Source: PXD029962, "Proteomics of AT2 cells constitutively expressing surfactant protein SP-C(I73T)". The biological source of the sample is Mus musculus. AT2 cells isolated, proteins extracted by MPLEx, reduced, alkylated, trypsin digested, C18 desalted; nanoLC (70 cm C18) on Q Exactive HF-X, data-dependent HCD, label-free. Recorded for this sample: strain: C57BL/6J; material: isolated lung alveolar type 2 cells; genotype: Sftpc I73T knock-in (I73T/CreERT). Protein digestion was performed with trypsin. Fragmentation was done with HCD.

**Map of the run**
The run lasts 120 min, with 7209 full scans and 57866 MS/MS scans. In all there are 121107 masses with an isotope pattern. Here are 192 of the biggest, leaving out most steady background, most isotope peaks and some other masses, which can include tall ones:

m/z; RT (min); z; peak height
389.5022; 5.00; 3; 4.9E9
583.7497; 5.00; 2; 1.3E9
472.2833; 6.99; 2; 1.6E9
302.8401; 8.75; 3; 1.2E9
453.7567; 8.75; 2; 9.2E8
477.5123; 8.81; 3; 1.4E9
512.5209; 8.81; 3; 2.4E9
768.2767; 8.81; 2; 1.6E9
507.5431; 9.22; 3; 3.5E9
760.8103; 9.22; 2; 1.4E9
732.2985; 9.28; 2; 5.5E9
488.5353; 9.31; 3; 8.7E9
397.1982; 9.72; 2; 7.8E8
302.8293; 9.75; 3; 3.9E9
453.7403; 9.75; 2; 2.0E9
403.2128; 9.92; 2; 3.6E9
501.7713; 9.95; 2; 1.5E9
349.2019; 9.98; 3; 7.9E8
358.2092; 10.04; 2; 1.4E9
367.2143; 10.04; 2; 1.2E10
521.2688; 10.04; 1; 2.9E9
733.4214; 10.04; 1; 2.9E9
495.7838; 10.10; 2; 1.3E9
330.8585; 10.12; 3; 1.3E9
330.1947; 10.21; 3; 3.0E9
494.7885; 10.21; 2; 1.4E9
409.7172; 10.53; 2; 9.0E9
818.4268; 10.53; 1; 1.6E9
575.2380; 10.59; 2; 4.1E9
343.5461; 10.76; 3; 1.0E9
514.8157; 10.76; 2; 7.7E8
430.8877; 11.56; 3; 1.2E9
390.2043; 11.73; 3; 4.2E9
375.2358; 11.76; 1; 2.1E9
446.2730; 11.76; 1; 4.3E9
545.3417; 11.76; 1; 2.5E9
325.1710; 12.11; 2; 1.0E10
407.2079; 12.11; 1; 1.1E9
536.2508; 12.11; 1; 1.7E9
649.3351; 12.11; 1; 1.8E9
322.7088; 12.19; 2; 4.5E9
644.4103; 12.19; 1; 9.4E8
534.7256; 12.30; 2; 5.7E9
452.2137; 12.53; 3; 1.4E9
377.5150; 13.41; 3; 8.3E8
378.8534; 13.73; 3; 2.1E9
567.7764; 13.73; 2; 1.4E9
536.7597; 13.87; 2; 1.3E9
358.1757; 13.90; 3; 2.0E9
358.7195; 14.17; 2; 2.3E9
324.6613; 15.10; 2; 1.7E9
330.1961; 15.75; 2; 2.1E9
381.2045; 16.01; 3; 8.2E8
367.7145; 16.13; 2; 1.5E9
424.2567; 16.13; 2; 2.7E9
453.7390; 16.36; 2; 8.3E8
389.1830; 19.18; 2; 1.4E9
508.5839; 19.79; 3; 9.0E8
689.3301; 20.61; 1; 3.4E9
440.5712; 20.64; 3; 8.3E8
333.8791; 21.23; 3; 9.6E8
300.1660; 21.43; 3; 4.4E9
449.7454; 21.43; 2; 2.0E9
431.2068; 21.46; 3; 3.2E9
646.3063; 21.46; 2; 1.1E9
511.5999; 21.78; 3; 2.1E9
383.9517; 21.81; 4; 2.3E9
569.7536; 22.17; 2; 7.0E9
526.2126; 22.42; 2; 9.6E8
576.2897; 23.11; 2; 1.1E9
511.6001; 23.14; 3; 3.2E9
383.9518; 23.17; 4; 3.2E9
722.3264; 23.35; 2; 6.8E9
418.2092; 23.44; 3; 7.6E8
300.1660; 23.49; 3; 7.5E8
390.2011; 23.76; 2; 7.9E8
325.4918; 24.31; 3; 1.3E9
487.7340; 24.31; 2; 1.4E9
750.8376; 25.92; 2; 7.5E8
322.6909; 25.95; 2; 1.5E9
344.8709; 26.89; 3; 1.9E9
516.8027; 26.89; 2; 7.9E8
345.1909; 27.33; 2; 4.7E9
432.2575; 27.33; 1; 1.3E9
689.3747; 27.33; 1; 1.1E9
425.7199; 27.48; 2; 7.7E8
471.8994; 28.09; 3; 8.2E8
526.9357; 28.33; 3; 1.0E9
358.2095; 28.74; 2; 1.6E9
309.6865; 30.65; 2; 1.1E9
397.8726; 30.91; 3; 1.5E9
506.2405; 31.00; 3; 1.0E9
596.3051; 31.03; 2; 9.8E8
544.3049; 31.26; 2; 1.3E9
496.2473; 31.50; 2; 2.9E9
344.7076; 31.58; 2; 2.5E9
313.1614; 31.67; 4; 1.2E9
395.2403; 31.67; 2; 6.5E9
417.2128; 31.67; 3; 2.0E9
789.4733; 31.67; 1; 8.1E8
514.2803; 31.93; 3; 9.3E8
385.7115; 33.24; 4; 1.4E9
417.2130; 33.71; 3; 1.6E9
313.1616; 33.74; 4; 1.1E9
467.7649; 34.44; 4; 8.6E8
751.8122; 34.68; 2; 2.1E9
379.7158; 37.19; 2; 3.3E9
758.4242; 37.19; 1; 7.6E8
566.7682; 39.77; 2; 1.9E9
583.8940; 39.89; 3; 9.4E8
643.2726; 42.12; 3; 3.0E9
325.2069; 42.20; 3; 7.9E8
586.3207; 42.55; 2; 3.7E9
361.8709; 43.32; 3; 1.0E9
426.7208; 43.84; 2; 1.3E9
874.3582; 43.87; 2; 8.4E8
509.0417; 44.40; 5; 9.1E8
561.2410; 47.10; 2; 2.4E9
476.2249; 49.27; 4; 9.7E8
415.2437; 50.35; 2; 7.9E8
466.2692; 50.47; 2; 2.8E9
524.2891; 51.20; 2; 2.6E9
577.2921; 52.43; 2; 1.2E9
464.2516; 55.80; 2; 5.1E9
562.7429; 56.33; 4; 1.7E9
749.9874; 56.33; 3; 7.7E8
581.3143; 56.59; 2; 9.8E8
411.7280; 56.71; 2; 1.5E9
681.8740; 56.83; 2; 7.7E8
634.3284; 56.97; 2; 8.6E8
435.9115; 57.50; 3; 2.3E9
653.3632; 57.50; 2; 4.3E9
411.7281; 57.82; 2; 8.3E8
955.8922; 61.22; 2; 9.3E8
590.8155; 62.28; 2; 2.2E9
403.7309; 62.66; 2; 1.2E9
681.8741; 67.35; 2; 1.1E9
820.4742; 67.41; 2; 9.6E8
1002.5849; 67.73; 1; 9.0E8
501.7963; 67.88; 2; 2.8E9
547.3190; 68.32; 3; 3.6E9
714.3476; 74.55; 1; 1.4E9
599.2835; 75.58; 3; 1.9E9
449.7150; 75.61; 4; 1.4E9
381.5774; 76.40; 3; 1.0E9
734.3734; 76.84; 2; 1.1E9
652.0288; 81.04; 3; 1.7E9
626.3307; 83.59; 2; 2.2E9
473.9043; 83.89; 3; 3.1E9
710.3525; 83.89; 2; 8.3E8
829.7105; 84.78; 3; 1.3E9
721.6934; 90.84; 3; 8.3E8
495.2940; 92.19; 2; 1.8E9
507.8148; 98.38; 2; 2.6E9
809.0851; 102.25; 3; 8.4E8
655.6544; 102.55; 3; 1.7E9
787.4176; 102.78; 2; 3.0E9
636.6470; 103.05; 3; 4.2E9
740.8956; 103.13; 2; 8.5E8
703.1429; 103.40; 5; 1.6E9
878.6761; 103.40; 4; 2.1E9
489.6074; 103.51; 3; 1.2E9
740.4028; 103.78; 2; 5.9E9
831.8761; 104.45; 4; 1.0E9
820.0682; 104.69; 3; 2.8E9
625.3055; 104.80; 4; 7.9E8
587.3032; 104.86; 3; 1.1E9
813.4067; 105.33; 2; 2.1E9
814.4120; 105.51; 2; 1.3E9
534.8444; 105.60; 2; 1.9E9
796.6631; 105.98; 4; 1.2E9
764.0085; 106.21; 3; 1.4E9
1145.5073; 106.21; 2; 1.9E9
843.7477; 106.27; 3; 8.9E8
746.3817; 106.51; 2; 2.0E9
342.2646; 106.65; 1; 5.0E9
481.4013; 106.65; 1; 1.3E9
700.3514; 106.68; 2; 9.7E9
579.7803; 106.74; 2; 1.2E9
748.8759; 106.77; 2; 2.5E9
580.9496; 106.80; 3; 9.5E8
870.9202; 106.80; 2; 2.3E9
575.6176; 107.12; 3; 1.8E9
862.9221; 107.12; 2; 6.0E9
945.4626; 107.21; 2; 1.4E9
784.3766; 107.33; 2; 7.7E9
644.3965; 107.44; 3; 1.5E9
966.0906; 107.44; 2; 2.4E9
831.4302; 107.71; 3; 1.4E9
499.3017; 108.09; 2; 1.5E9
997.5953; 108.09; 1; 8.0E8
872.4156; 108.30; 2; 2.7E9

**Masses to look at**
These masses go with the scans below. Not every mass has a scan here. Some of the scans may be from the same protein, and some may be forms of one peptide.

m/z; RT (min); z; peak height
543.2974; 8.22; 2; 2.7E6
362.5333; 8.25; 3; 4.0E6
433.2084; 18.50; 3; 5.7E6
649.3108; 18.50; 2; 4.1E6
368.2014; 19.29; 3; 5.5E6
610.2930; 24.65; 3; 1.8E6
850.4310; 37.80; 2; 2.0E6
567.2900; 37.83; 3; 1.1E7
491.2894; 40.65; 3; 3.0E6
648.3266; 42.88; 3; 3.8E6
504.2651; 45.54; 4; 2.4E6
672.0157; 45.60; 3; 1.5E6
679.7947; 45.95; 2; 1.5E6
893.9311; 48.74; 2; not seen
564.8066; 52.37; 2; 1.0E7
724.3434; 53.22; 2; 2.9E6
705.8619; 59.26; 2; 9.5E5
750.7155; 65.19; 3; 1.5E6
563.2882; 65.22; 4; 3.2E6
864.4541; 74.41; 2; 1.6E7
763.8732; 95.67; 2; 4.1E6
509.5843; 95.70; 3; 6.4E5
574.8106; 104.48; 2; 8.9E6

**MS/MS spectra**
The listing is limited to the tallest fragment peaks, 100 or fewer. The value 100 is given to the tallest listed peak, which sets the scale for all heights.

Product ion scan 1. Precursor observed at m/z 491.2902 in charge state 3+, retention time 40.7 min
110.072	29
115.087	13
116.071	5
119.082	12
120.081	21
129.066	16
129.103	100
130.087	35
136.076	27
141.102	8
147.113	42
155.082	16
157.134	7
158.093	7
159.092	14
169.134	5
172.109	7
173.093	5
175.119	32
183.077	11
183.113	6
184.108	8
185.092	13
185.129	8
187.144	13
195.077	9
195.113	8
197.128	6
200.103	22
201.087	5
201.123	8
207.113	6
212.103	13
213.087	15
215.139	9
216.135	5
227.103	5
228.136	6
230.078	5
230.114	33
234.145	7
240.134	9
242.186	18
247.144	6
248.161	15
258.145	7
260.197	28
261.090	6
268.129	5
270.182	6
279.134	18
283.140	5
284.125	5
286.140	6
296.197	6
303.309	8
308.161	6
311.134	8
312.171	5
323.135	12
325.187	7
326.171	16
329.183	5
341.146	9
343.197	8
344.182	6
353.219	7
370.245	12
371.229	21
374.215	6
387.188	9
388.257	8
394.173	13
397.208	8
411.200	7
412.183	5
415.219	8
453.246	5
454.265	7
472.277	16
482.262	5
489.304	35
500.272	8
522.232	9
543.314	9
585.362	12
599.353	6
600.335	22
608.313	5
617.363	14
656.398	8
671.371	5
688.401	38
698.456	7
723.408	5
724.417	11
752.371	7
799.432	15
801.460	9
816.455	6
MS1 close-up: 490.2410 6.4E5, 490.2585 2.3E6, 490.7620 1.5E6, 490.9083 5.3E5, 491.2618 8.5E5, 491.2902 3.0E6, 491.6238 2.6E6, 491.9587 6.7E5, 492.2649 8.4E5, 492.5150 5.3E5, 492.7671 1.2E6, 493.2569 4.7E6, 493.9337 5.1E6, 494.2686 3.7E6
Ion assignments: y1 +K at 147.113, y2 +L at 260.197, y3 +Q at 388.257, y4 +T at 489.304, y5 +Q at 617.363, y6 +A at 688.401, y7 +Q at 816.455, b2 +LK at 242.186, b3 +E at 371.229, b4 +T at 472.277, b5 +L at 585.362, b6 +A at 656.398, y1-H2O at 129.103, y1-NH3 at 130.087, y3-H2O at 370.245, y5-H2O at 599.353, y5-NH3 at 600.335, y6-NH3 at 671.371, y7-NH3 at 799.432, b3-H2O at 353.219, b4-H2O at 454.265, internal TQL-H2O at 325.187, internal ETL-H2O at 326.171, internal TQL at 343.197, internal ETL at 344.182, internal ETLA at 415.219
Ranking:
1. LKETLAQAQTQLK (99%)
Protein: Tektin-1 (Tekt1, Q9DAJ2)

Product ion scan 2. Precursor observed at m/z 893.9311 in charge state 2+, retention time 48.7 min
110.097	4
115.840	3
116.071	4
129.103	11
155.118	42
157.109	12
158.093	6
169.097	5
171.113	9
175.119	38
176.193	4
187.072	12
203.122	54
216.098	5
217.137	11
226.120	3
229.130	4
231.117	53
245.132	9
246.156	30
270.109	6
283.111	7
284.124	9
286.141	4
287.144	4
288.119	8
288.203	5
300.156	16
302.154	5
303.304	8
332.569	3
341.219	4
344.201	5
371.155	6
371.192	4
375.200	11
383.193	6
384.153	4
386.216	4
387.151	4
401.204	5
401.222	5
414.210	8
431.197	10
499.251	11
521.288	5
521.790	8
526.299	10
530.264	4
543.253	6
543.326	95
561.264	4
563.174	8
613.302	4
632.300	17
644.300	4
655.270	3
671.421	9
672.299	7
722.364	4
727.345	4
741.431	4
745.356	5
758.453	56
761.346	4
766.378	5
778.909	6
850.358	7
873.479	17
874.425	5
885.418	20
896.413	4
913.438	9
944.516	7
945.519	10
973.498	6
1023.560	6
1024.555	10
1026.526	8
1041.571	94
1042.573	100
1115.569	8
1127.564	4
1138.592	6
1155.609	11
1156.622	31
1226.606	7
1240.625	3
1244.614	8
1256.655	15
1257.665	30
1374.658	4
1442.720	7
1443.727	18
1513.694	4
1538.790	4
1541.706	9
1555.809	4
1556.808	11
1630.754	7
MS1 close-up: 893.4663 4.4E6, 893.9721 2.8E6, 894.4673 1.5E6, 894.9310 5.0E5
Ion assignments: y1 +R at 175.119, y2 +A at 246.156, y3 +E at 375.200, y5 +GE at 561.264, y6 +A at 632.300, y7 +E at 761.346, y8 +L at 874.425, y9 +V at 973.498, y11 +AA at 1115.569, y12 +E at 1244.614, y15 +QEE at 1630.754, b3 +RQE at 414.210, b4 +E at 543.253, b5 +E at 672.299, b8 +AAV at 913.438, b9 +L at 1026.526, b11 +EA at 1226.606, b14 +GEE at 1541.706, y1-H2O at 157.109, y1-NH3 at 158.093, y2-NH3 at 229.130, b5-NH3 at 655.270, b8-NH3 at 896.413, a3 at 386.216, a5 at 644.300, precursor-NH3++ at 885.418
Ranking:
1. RQEEEAAVLEAGEEAR (99%)
Protein: Myosin-14 (Myh14, Q6URW6)

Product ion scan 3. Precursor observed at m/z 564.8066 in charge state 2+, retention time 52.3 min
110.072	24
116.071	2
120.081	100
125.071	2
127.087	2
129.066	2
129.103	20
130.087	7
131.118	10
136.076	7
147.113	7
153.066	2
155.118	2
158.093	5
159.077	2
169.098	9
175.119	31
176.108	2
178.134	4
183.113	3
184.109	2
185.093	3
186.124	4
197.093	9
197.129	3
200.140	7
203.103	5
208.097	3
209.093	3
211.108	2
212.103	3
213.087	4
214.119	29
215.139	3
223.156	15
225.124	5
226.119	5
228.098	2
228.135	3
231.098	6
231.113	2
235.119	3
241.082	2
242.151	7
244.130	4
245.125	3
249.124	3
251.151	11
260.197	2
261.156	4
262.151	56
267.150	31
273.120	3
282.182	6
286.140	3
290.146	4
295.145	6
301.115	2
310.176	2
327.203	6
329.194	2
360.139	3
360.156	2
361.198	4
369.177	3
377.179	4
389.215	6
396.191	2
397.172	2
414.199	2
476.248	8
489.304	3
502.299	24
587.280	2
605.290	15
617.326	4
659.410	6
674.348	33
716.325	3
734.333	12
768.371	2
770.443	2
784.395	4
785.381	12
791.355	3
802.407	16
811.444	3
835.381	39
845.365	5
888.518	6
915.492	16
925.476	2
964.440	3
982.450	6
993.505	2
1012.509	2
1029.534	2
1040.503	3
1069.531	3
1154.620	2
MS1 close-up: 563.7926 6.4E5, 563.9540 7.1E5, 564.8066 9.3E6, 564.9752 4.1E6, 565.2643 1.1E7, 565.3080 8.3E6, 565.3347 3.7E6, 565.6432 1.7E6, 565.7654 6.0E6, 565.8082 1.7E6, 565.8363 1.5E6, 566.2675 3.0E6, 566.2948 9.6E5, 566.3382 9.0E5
Ion assignments: y1 +R at 175.119, y2 +D at 290.146, y3 +V at 389.215, y4 +I at 502.299, y5 +D at 617.326, y6 +G at 674.348, y7 +Q at 802.407, y8 +L at 915.492, y9 +N at 1029.534, b2 +VN at 214.119, b3 +L at 327.203, y1-NH3 at 158.093, y2-NH3 at 273.120, y7-H2O at 784.395, y7-NH3 at 785.381, y9-NH3 at 1012.509, b2-NH3 at 197.093, b3-NH3 at 310.176, a2 at 186.124, internal GDI at 286.140, internal QGD at 301.115, internal LQGD at 414.199
Ranking:
1. VNLQGDIVDR (99%)
Protein: Alpha-adducin (Add1, Q9QYC0)
Probably co-isolated: FFTEEVDSR (2+, m/z 565.26): y2 at 262.151, b2 at 295.145, y3 at 377.179, b3 at 396.191, y4 at 476.248, y5 at 605.290, y6 at 734.333, y7 at 835.381, y8 at 982.450

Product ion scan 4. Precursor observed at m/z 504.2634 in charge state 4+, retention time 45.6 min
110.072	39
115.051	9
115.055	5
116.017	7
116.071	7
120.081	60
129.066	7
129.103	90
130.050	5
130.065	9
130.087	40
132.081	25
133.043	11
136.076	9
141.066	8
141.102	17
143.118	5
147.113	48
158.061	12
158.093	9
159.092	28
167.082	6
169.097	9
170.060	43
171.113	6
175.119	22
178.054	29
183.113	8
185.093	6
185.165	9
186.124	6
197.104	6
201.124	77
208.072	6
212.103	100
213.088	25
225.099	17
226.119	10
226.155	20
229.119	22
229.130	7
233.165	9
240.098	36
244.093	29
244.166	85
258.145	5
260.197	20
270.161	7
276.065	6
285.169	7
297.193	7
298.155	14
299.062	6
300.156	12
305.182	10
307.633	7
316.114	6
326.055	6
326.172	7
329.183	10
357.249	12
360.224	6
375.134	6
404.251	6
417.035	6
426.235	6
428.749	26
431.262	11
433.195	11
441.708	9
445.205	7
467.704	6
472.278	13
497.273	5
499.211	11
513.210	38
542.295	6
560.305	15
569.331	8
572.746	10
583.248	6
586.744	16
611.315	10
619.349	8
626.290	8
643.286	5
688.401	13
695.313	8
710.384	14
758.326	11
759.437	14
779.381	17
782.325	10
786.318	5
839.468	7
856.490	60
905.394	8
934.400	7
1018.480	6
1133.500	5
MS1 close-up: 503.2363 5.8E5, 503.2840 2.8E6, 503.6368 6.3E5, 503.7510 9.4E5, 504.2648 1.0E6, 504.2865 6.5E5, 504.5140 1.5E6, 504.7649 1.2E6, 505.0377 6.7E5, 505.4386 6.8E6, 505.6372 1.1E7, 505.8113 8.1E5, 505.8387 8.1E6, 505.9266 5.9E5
Ion assignments: y1 +K at 147.113, y3 +NV at 360.224, y4 +A at 431.262, y5 +E at 560.305, y6 +K at 688.401, y7 +A at 759.437, y8 +P at 856.490, y8++ at 428.749, b2++ +WK at 158.093, y1-H2O at 129.103, y1-NH3 at 130.087, y5-H2O at 542.295, y8-NH3 at 839.468, y12-NH3++ at 619.349, b2-NH3 at 298.155, b5-NH3++ at 307.633, immonium W at 159.092
Ranking:
1. WKNSDEADLVPAKEANVK (90%)
Protein: Chromobox protein homolog 1 (Cbx1, P83917)

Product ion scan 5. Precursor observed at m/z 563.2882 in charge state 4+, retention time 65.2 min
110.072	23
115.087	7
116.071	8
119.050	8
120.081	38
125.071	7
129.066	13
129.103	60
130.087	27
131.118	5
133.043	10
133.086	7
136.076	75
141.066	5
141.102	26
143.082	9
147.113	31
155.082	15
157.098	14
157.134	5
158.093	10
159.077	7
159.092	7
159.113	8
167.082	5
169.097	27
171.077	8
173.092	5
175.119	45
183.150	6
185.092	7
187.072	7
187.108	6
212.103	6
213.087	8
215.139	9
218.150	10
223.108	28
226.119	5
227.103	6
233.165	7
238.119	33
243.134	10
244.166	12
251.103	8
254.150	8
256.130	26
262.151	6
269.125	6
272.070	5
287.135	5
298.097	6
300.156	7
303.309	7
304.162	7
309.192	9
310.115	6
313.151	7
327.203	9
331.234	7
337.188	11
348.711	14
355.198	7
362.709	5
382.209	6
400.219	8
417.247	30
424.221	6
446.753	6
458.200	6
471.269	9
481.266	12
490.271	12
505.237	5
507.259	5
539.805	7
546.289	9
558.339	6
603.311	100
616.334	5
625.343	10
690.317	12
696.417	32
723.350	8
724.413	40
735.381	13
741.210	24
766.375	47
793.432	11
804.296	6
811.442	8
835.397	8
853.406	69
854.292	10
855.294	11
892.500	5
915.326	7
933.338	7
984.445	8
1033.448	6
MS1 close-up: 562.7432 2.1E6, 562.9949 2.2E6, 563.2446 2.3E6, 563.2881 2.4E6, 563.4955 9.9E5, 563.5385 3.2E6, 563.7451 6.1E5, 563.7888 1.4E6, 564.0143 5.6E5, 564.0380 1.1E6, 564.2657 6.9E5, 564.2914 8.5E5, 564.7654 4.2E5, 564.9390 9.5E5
Ion assignments: y1 +R at 175.119, y2 +E at 304.162, y3 +L at 417.247, y4 +E at 546.289, y5 +G at 603.311, y6 +Y at 766.375, y7 +S at 853.406, y8 +M at 984.445, b4 at 471.269, b6 +PG at 625.343, b7 +V at 724.413, b7++ at 362.709, b9 +PA at 892.500, b9++ at 446.753, b10++ +S at 490.271, b11++ +V at 539.805, y1-NH3 at 158.093, y2-NH3 at 287.135, y3-NH3 at 400.219, y7-H2O at 835.397, b10-H2O++ at 481.266, a7 at 696.417, internal PAS-H2O at 238.119, internal PGV at 254.150, internal PAS at 256.130, internal GEL at 300.156, internal KEP-H2O at 337.188, internal KEP at 355.198, immonium Y at 136.076
Ranking:
1. GRKEPGVPASVSTMSYGELER (99%)
Protein: Myosin-14 (Myh14, Q6URW6)

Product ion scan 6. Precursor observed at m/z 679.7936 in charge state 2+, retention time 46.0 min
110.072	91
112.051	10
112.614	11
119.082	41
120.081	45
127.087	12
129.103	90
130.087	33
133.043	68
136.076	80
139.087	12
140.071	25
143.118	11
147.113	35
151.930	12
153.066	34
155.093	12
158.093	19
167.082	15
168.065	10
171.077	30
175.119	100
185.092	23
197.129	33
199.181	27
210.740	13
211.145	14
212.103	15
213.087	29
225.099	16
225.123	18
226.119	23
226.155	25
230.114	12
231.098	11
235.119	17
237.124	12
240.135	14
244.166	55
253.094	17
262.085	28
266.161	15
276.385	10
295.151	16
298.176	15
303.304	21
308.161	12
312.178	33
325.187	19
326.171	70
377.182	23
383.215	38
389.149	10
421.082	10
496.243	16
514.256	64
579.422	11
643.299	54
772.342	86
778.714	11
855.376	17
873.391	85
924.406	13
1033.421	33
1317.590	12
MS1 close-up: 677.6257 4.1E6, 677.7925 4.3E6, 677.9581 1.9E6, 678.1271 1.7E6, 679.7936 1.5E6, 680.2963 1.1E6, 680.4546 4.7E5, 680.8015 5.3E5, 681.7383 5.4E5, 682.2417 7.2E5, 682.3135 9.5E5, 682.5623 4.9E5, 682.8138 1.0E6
Ion assignments: y1 +R at 175.119, y2 +H at 312.178, y3 +A at 383.215, y4 +M at 514.256, y5 +E at 643.299, y6 +E at 772.342, y7 +T at 873.391, y8 +C(cam) at 1033.421, b2 +(pyro)-QL at 225.123, b3 +T at 326.171, y1-NH3 at 158.093, y2-NH3 at 295.151, y4-H2O at 496.243, y7-H2O at 855.376, b3-H2O at 308.161, a2 at 197.129, a3 at 298.176, internal TE-H2O at 213.087, internal TE at 231.098, internal TC(cam) at 262.085, immonium H at 110.072, immonium C(cam) at 133.043
Ranking:
1. (pyro)-QLTC(cam)TEEMAHR (90%)
Protein: Na(+)/H(+) exchange regulatory cofactor NHE-RF2 (Nherf2, Q9JHL1)

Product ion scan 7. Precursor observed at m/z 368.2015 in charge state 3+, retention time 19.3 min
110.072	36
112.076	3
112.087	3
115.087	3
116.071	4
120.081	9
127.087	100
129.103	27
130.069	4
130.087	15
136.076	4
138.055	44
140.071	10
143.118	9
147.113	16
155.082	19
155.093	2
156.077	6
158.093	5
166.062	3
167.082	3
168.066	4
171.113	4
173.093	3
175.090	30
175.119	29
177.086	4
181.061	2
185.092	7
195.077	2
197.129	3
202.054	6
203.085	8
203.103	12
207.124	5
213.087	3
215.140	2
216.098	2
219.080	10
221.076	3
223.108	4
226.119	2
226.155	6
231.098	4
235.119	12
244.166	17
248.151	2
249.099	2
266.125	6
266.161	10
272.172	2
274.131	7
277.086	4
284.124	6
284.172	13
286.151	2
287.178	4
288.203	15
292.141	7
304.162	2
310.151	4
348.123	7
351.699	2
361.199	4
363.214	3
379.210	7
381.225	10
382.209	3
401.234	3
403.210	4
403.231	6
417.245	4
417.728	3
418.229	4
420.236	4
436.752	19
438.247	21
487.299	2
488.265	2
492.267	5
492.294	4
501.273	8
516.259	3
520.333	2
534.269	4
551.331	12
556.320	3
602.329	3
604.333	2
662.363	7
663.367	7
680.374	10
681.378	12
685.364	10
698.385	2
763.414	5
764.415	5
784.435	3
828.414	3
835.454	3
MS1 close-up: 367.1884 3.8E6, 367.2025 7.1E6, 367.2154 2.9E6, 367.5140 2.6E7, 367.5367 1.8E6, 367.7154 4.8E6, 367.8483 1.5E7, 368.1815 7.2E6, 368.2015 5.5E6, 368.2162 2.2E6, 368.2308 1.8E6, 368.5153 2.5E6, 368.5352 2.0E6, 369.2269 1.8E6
Ion assignments: y1 +R at 175.119, y2 +E at 304.162, y3 +L at 417.245, y4++ +R at 287.178, y5++ +E at 351.699, y6++ +V at 401.234, y7++ +A at 436.752, y8++ +E at 501.273, b2 +TE at 231.098, y1-NH3 at 158.093, y2-H2O at 286.151, y4-NH3 at 556.320, y5-NH3 at 685.364, y6-NH3 at 784.435, y8-H2O++ at 492.267, b2-H2O at 213.087, b3-H2O at 284.124, a2 at 203.103, immonium R-NH3 at 112.087
Ranking:
1. TEAVERLER (99%)
Protein: Myosin-14 (Myh14, Q6URW6)
Probably co-isolated: AMAM(ox)ELGPHK (3+, m/z 367.51): y1 at 147.113, b2 at 203.085, y2 at 284.172, y3 at 381.225, y4 at 438.247, y5 at 551.331, y6 at 680.374

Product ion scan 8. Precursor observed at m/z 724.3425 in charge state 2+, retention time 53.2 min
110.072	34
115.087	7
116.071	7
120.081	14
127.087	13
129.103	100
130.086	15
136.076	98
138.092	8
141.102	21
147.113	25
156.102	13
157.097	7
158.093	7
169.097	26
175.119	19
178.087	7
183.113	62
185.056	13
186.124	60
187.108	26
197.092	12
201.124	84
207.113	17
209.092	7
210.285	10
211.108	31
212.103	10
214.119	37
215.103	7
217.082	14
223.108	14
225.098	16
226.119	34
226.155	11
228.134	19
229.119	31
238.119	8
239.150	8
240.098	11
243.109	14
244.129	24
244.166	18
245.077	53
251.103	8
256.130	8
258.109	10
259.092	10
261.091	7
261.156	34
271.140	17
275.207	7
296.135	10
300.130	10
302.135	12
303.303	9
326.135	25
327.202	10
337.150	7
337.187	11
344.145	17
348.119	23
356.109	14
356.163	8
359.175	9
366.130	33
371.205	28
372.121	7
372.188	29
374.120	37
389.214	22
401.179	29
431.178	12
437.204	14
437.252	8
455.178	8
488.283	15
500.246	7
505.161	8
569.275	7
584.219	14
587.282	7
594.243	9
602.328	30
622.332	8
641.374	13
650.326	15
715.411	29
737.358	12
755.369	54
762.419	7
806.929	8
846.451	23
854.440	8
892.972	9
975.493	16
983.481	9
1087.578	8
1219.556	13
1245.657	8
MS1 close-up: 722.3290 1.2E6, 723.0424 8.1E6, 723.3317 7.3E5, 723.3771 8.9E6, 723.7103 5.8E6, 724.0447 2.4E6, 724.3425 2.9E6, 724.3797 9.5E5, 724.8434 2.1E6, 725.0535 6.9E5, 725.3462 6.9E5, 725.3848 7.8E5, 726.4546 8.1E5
Ion assignments: y2 +HS at 243.109, y3 +G at 300.130, y4 +T at 401.179, y5 +V at 500.246, y6 +S at 587.282, y8 +PA at 755.369, y9 +V at 854.440, y10 +E at 983.481, b2 +YS at 251.103, b3 +D at 366.130, b5 +VE at 594.243, y2-H2O at 225.098, y6-H2O at 569.275, y8-H2O at 737.358, b3-H2O at 348.119, a2 at 223.108, internal PAS-H2O at 238.119, internal PAS at 256.130, internal TGH at 296.135, internal SDV at 302.135, internal DVE-H2O at 326.135, internal DVE at 344.145, internal SDVE at 431.178, immonium H at 110.072, immonium Y at 136.076
Ranking:
1. YSDVEVPASVTGHS (99%)
Protein: Alpha-adducin (Add1, Q9QYC0)

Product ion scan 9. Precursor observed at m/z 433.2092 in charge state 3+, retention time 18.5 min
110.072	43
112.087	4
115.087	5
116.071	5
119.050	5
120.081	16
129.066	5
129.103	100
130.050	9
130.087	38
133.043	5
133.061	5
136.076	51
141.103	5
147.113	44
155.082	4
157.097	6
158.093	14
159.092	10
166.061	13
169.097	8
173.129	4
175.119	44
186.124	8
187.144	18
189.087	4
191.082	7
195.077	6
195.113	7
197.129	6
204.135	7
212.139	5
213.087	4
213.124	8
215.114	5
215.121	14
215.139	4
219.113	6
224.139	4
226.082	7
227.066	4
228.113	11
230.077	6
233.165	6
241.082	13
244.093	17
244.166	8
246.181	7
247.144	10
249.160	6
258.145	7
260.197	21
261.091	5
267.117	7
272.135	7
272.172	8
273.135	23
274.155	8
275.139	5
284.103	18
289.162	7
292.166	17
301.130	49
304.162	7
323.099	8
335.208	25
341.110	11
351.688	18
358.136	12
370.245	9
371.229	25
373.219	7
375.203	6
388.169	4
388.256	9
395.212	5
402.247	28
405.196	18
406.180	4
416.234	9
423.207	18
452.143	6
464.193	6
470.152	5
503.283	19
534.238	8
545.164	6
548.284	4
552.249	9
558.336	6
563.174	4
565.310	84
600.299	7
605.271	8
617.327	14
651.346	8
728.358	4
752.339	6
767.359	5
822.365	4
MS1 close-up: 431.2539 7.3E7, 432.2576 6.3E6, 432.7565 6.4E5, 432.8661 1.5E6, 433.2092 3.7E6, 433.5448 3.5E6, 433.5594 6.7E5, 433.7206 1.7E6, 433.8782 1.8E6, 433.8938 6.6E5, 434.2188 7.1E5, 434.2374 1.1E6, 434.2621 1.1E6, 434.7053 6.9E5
Ion assignments: y1 +K at 147.113, y2 +L at 260.197, y3 +Q at 388.256, y4 +D at 503.283, y5 +N at 617.327, b2 +KY at 292.166, b3 +M at 423.207, b4 +E at 552.249, y1-H2O at 129.103, y1-NH3 at 130.087, y3-H2O at 370.245, y3-NH3 at 371.229, y5-NH3 at 600.299, y6-H2O at 728.358, b2-H2O at 274.155, b2-NH3 at 275.139, b3-H2O at 405.196, b3-NH3 at 406.180, b4-H2O at 534.238, a3 at 395.212, internal NDQ at 358.136, immonium Y at 136.076
Ranking:
1. KYMEENDQLK (99%)
Protein: B-cell receptor-associated protein 31 (Bcap31, Q61335)

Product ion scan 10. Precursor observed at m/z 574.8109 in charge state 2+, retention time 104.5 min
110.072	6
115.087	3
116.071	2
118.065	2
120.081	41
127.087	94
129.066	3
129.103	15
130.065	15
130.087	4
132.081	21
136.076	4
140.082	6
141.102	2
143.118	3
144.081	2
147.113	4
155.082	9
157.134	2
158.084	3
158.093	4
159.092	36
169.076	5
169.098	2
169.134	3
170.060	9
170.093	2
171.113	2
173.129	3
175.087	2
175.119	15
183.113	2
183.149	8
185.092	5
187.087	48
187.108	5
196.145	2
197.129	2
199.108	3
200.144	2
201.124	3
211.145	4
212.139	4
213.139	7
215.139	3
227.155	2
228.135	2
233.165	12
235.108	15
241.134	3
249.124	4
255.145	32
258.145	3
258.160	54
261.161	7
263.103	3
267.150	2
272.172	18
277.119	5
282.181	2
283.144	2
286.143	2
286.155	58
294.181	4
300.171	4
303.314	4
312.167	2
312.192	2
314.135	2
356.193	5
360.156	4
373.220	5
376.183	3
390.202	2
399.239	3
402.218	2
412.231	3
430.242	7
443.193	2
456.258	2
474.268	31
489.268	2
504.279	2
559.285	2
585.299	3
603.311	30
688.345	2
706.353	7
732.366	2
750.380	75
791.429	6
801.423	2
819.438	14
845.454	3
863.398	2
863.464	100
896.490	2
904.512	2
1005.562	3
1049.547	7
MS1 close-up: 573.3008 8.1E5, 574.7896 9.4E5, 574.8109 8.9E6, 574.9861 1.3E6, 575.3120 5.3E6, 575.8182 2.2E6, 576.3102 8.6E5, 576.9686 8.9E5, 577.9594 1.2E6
Ion assignments: y1 +R at 175.119, y2 +P at 272.172, y3 +T at 373.220, y4 +T at 474.268, y5 +E at 603.311, y6 +F at 750.380, y7 +L at 863.464, y8 +W at 1049.547, b2 +VW at 286.155, b3 +L at 399.239, y1-NH3 at 158.093, y2-NH3 at 255.145, y3-NH3 at 356.193, y4-H2O at 456.258, y5-H2O at 585.299, y6-H2O at 732.366, y7-H2O at 845.454, a2 at 258.160, internal TP-CO at 171.113, internal TP at 199.108, internal LF-CO at 233.165, internal FE-CO at 249.124, internal LF at 261.161, internal FE at 277.119, internal WL at 300.171, internal LFE at 390.202, immonium F at 120.081, immonium W at 159.092
Ranking:
1. VWLFETTPR (99%)
Protein: Lysophospholipid acyltransferase 5 (Lpcat3, Q91V01)

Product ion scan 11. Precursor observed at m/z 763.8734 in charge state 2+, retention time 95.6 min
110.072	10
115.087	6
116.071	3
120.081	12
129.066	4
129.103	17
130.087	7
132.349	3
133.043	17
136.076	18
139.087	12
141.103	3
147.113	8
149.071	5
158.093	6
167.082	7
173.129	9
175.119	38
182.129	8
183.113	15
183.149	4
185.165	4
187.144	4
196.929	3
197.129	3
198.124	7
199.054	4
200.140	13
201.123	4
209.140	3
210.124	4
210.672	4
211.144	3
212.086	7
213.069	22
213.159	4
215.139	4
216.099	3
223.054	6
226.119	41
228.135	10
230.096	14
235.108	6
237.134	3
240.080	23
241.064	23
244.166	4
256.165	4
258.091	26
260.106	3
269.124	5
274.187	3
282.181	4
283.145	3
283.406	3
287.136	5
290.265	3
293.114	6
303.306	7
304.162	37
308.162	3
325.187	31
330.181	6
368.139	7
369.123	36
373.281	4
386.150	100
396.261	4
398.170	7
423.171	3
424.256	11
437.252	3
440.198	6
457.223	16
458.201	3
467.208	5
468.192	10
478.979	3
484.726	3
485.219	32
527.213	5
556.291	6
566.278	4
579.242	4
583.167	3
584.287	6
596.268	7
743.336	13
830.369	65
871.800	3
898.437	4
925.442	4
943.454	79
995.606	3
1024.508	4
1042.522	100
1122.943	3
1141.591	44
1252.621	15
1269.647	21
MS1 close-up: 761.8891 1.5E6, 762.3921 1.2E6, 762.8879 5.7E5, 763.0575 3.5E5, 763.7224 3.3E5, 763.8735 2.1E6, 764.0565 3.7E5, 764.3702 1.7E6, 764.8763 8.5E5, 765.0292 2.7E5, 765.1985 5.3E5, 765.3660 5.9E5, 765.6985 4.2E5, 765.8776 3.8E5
Ion assignments: y1 +R at 175.119, y2 +E at 304.162, y4 +YE at 596.268, y5 +F at 743.336, y6 +S at 830.369, y7 +I at 943.454, y8 +V at 1042.522, y9 +V at 1141.591, y10 +Q at 1269.647, b2 +C(cam)P at 258.091, b3 +Q at 386.150, b4 +V at 485.219, b5 +V at 584.287, y1-NH3 at 158.093, y2-NH3 at 287.136, y4-NH3 at 579.242, y7-H2O at 925.442, y8-H2O at 1024.508, y10-NH3 at 1252.621, b2-H2O at 240.080, b3-H2O at 368.139, b3-NH3 at 369.123, b4-H2O at 467.208, b4-NH3 at 468.192, b5-H2O at 566.278, a1 at 133.043, a2 at 230.096, a4 at 457.223, a5 at 556.291, internal IS-CO at 173.129, internal IS-H2O at 183.113, internal VI-CO at 185.165, internal PQ-CO at 198.124, internal QV-CO at 200.140, internal IS at 201.123, internal VI at 213.159, internal PQ at 226.119, internal QV at 228.135, internal SF at 235.108, internal YE at 293.114, internal PQV at 325.187, internal SFY at 398.170, internal PQVV at 424.256, internal SFYE at 527.213, immonium F at 120.081, immonium Y at 136.076
Ranking:
1. C(cam)PQVVISFYEER (99%)
Protein: Chromobox protein homolog 1 (Cbx1, P83917)

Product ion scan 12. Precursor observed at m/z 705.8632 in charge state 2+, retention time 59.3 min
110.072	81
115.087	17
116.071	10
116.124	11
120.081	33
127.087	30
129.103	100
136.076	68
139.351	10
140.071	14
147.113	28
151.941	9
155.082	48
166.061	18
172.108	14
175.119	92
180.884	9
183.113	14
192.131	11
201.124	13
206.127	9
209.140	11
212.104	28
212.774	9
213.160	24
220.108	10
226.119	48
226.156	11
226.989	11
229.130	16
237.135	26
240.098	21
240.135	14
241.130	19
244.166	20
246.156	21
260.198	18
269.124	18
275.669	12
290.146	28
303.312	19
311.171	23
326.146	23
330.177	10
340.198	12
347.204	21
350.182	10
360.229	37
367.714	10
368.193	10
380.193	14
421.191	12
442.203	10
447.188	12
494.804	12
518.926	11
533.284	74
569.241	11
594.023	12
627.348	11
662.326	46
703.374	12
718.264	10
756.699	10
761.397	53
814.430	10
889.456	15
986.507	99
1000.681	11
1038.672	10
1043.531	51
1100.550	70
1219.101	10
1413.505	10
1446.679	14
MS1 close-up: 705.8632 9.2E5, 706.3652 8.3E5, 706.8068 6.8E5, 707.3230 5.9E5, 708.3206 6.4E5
Ion assignments: y1 +R at 175.119, y2 +A at 246.156, y3 +T at 347.204, y4 +W at 533.284, y5 +E at 662.326, y6 +V at 761.397, y7 +Q at 889.456, y8 +P at 986.507, y9 +G at 1043.531, y10 +G at 1100.550, b4 at 311.171, b5 +G at 368.193, y2-NH3 at 229.130, y3-NH3 at 330.177, b5-H2O at 350.182, a2 at 129.103, a5 at 340.198, internal GGP at 212.104, internal GGPG at 269.124
Ranking:
1. VGGPGGPQVEWTAR (99%)
Protein: Myosin-14 (Myh14, Q6URW6)

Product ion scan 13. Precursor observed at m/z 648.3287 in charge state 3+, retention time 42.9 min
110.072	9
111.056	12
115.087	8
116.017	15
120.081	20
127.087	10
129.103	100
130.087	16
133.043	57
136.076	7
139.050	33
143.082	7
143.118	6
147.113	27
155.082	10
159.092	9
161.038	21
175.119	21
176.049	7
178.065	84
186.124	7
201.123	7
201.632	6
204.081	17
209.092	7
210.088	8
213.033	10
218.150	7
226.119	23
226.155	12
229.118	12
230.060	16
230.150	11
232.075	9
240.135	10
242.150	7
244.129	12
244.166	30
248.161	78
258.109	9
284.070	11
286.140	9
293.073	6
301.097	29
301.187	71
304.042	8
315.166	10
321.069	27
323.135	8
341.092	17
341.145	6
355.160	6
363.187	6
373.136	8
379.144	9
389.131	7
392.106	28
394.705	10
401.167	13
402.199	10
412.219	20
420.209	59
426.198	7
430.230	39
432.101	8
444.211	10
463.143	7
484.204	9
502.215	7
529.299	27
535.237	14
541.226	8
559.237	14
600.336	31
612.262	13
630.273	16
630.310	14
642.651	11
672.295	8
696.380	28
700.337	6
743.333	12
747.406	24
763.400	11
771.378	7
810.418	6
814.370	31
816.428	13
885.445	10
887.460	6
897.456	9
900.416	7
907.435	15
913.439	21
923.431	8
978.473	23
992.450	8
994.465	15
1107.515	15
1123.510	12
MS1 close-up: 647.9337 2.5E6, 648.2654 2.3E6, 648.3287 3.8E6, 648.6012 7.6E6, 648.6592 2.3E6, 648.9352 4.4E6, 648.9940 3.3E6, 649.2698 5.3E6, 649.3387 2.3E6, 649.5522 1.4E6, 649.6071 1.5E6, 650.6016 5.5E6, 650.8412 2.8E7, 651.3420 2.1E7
Against scan 2, this peptide measures about 156.12 Da heavier. Shared peaks include scan 2's b5, b8 and y1.
Ion assignments: y1 +R at 175.119, y3++ +AR at 201.632, y7++ at 394.705, b5 at 672.295, b6 +A at 743.333, b7 +A at 814.370, b8 +V at 913.439, y6-NH3 at 700.337, y7-NH3 at 771.378, y8-NH3 at 900.416, a8 at 885.445, precursor-NH3+++ at 642.651
Ranking:
1. RQEEEAAVLEAGEEARR (90%)
Protein: Myosin-14 (Myh14, Q6URW6)

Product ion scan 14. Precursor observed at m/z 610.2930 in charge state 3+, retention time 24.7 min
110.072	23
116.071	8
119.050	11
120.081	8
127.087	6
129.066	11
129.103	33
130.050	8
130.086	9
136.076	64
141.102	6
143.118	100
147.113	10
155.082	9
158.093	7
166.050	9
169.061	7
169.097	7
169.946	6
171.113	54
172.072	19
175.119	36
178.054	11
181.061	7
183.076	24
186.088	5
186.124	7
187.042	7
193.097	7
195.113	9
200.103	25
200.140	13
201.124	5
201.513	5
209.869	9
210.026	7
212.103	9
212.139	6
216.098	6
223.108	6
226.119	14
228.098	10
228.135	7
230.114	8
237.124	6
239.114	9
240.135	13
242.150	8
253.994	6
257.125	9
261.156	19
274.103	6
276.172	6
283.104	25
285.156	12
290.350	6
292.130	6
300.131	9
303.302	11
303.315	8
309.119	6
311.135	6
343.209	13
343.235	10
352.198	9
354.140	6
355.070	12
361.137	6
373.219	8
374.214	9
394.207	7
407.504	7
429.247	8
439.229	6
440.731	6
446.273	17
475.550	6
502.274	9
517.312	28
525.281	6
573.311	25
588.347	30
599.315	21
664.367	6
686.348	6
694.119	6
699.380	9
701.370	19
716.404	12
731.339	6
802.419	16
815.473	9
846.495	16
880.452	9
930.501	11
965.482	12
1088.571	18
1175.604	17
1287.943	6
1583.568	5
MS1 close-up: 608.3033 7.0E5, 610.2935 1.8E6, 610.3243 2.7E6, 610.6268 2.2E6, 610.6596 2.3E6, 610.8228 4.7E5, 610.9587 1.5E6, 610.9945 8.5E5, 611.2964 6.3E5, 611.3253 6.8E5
Ion assignments: y1 +R at 175.119, y3 +QA at 374.214, y4 +Q at 502.274, y5 +A at 573.311, y6 +Q at 701.370, y7 +T at 802.419, y8 +Y at 965.482, b2 +AG at 129.066, b3 +Y at 292.130, y1-NH3 at 158.093, immonium Y at 136.076
Ranking:
1. AGYSQGATQYTQAQQAR (99%)
Protein: Zinc finger RNA-binding protein (Zfr, O88532)

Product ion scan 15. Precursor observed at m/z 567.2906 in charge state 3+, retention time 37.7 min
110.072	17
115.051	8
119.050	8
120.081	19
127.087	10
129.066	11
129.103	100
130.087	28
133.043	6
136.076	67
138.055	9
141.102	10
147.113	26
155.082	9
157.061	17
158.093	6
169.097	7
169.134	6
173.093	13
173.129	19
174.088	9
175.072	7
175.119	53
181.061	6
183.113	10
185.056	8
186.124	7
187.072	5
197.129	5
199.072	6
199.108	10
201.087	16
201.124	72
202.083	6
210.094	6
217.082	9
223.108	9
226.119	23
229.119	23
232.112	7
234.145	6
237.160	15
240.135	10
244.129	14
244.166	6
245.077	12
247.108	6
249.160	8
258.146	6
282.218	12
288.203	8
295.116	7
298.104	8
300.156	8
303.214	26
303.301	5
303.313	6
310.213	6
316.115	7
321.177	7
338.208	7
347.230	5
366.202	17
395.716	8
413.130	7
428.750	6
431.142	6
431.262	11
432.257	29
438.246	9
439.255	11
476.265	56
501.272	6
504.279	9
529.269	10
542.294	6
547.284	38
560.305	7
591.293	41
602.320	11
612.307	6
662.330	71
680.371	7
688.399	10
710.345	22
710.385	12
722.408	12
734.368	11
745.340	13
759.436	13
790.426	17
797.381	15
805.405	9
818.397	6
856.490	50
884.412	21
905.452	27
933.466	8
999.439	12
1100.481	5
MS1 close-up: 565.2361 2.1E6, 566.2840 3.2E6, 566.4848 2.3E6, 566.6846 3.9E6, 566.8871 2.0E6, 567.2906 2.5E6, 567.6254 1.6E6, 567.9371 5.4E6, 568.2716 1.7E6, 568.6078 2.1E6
Relative to scan 4, this peptide measures about 314.17 Da lighter. Recurring here: that scan's y1, y4, y5, y6, y7, y8 and y8++.
Ion assignments: y1 +K at 147.113, y4 +ANV at 431.262, y5 +E at 560.305, y6 +K at 688.399, y7 +A at 759.436, y8 +P at 856.490, y8++ at 428.750, b2 +NS at 202.083, y1-H2O at 129.103, y1-NH3 at 130.087, y5-H2O at 542.294, b2-NH3 at 185.056, a2 at 174.088
Ranking:
1. NSDEADLVPAKEANVK (90%)
Protein: Chromobox protein homolog 1 (Cbx1, P83917)

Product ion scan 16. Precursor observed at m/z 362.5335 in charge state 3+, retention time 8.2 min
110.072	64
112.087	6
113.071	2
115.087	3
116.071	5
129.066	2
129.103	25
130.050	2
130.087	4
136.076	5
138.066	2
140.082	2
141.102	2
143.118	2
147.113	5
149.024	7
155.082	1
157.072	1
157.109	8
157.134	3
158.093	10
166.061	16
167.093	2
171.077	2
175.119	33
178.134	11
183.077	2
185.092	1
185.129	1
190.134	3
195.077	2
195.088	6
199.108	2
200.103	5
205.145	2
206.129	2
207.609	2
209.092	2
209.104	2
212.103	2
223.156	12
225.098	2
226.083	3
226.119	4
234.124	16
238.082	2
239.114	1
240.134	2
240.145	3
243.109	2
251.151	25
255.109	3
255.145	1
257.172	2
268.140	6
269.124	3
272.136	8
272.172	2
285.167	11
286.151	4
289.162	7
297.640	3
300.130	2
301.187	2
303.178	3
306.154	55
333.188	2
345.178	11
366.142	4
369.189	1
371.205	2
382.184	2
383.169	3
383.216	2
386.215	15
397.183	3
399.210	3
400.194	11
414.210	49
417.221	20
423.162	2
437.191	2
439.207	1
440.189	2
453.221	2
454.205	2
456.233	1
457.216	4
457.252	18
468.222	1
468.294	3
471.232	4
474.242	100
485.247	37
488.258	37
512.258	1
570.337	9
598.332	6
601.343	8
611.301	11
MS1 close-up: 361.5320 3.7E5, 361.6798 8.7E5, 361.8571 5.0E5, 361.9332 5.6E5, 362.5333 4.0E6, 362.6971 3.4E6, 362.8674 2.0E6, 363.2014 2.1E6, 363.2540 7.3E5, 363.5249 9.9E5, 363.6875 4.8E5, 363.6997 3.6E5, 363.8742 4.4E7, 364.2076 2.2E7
Ion assignments: y1 +R at 175.119, y2 +N at 289.162, y3 +Q at 417.221, y4 +A at 488.258, y5 +I at 601.343, b2 +RQ at 285.167, b3 +E at 414.210, b3++ at 207.609, b4 +A at 485.247, b5 +I at 598.332, y1-H2O at 157.109, y1-NH3 at 158.093, y2-NH3 at 272.136, y3-H2O at 399.210, y3-NH3 at 400.194, y4-NH3 at 471.232, b2-NH3 at 268.140, b3-NH3 at 397.183, b4-NH3 at 468.222, b4-H2O++ at 234.124, a2 at 257.172, a3 at 386.215, a4 at 457.252, a5 at 570.337, immonium R-NH3 at 112.087
Ranking:
1. RQEAIAQNR (99%)
Protein: Pre-mRNA-processing-splicing factor 8 (Prpf8, Q99PV0)

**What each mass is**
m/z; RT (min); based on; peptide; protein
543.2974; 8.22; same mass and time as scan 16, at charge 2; RQEAIAQNR; Prpf8
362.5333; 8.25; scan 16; RQEAIAQNR; Prpf8
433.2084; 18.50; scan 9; KYMEENDQLK; Bcap31
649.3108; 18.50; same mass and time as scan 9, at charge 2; KYMEENDQLK; Bcap31
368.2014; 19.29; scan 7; TEAVERLER; Myh14
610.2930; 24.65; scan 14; AGYSQGATQYTQAQQAR; Zfr
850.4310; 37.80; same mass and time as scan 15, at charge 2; NSDEADLVPAKEANVK; Cbx1
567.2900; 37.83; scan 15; NSDEADLVPAKEANVK; Cbx1
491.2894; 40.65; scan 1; LKETLAQAQTQLK; Tekt1
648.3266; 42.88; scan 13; RQEEEAAVLEAGEEARR; Myh14
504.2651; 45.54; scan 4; WKNSDEADLVPAKEANVK; Cbx1
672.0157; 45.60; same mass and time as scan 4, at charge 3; WKNSDEADLVPAKEANVK; Cbx1
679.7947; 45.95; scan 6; (pyro)-QLTC(cam)TEEMAHR; Nherf2
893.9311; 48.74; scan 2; RQEEEAAVLEAGEEAR; Myh14
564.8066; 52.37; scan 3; VNLQGDIVDR; Add1
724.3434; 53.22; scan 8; YSDVEVPASVTGHS; Add1
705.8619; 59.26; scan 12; VGGPGGPQVEWTAR; Myh14
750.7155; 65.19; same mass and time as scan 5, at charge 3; GRKEPGVPASVSTMSYGELER; Myh14
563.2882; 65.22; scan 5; GRKEPGVPASVSTMSYGELER; Myh14
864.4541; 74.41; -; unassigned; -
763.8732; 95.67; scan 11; C(cam)PQVVISFYEER; Cbx1
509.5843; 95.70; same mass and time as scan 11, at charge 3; C(cam)PQVVISFYEER; Cbx1
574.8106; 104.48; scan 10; VWLFETTPR; Lpcat3

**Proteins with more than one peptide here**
- Scans 2, 5, 7, 12 and 13: 5 peptides of Myosin-14 (Myh14, Q6URW6). These scans cover residues 36-49, 220-240, 1400-1416 and 1433-1441 of its 2000 residues.
- Scans 3 and 8: 2 peptides of Alpha-adducin (Add1, Q9QYC0). These scans cover residues 200-209 and 407-420 of its 735 residues.
- Scans 4, 11 and 15: 3 peptides of Chromobox protein homolog 1 (Cbx1, P83917). These scans cover residues 138-167 of its 185 residues.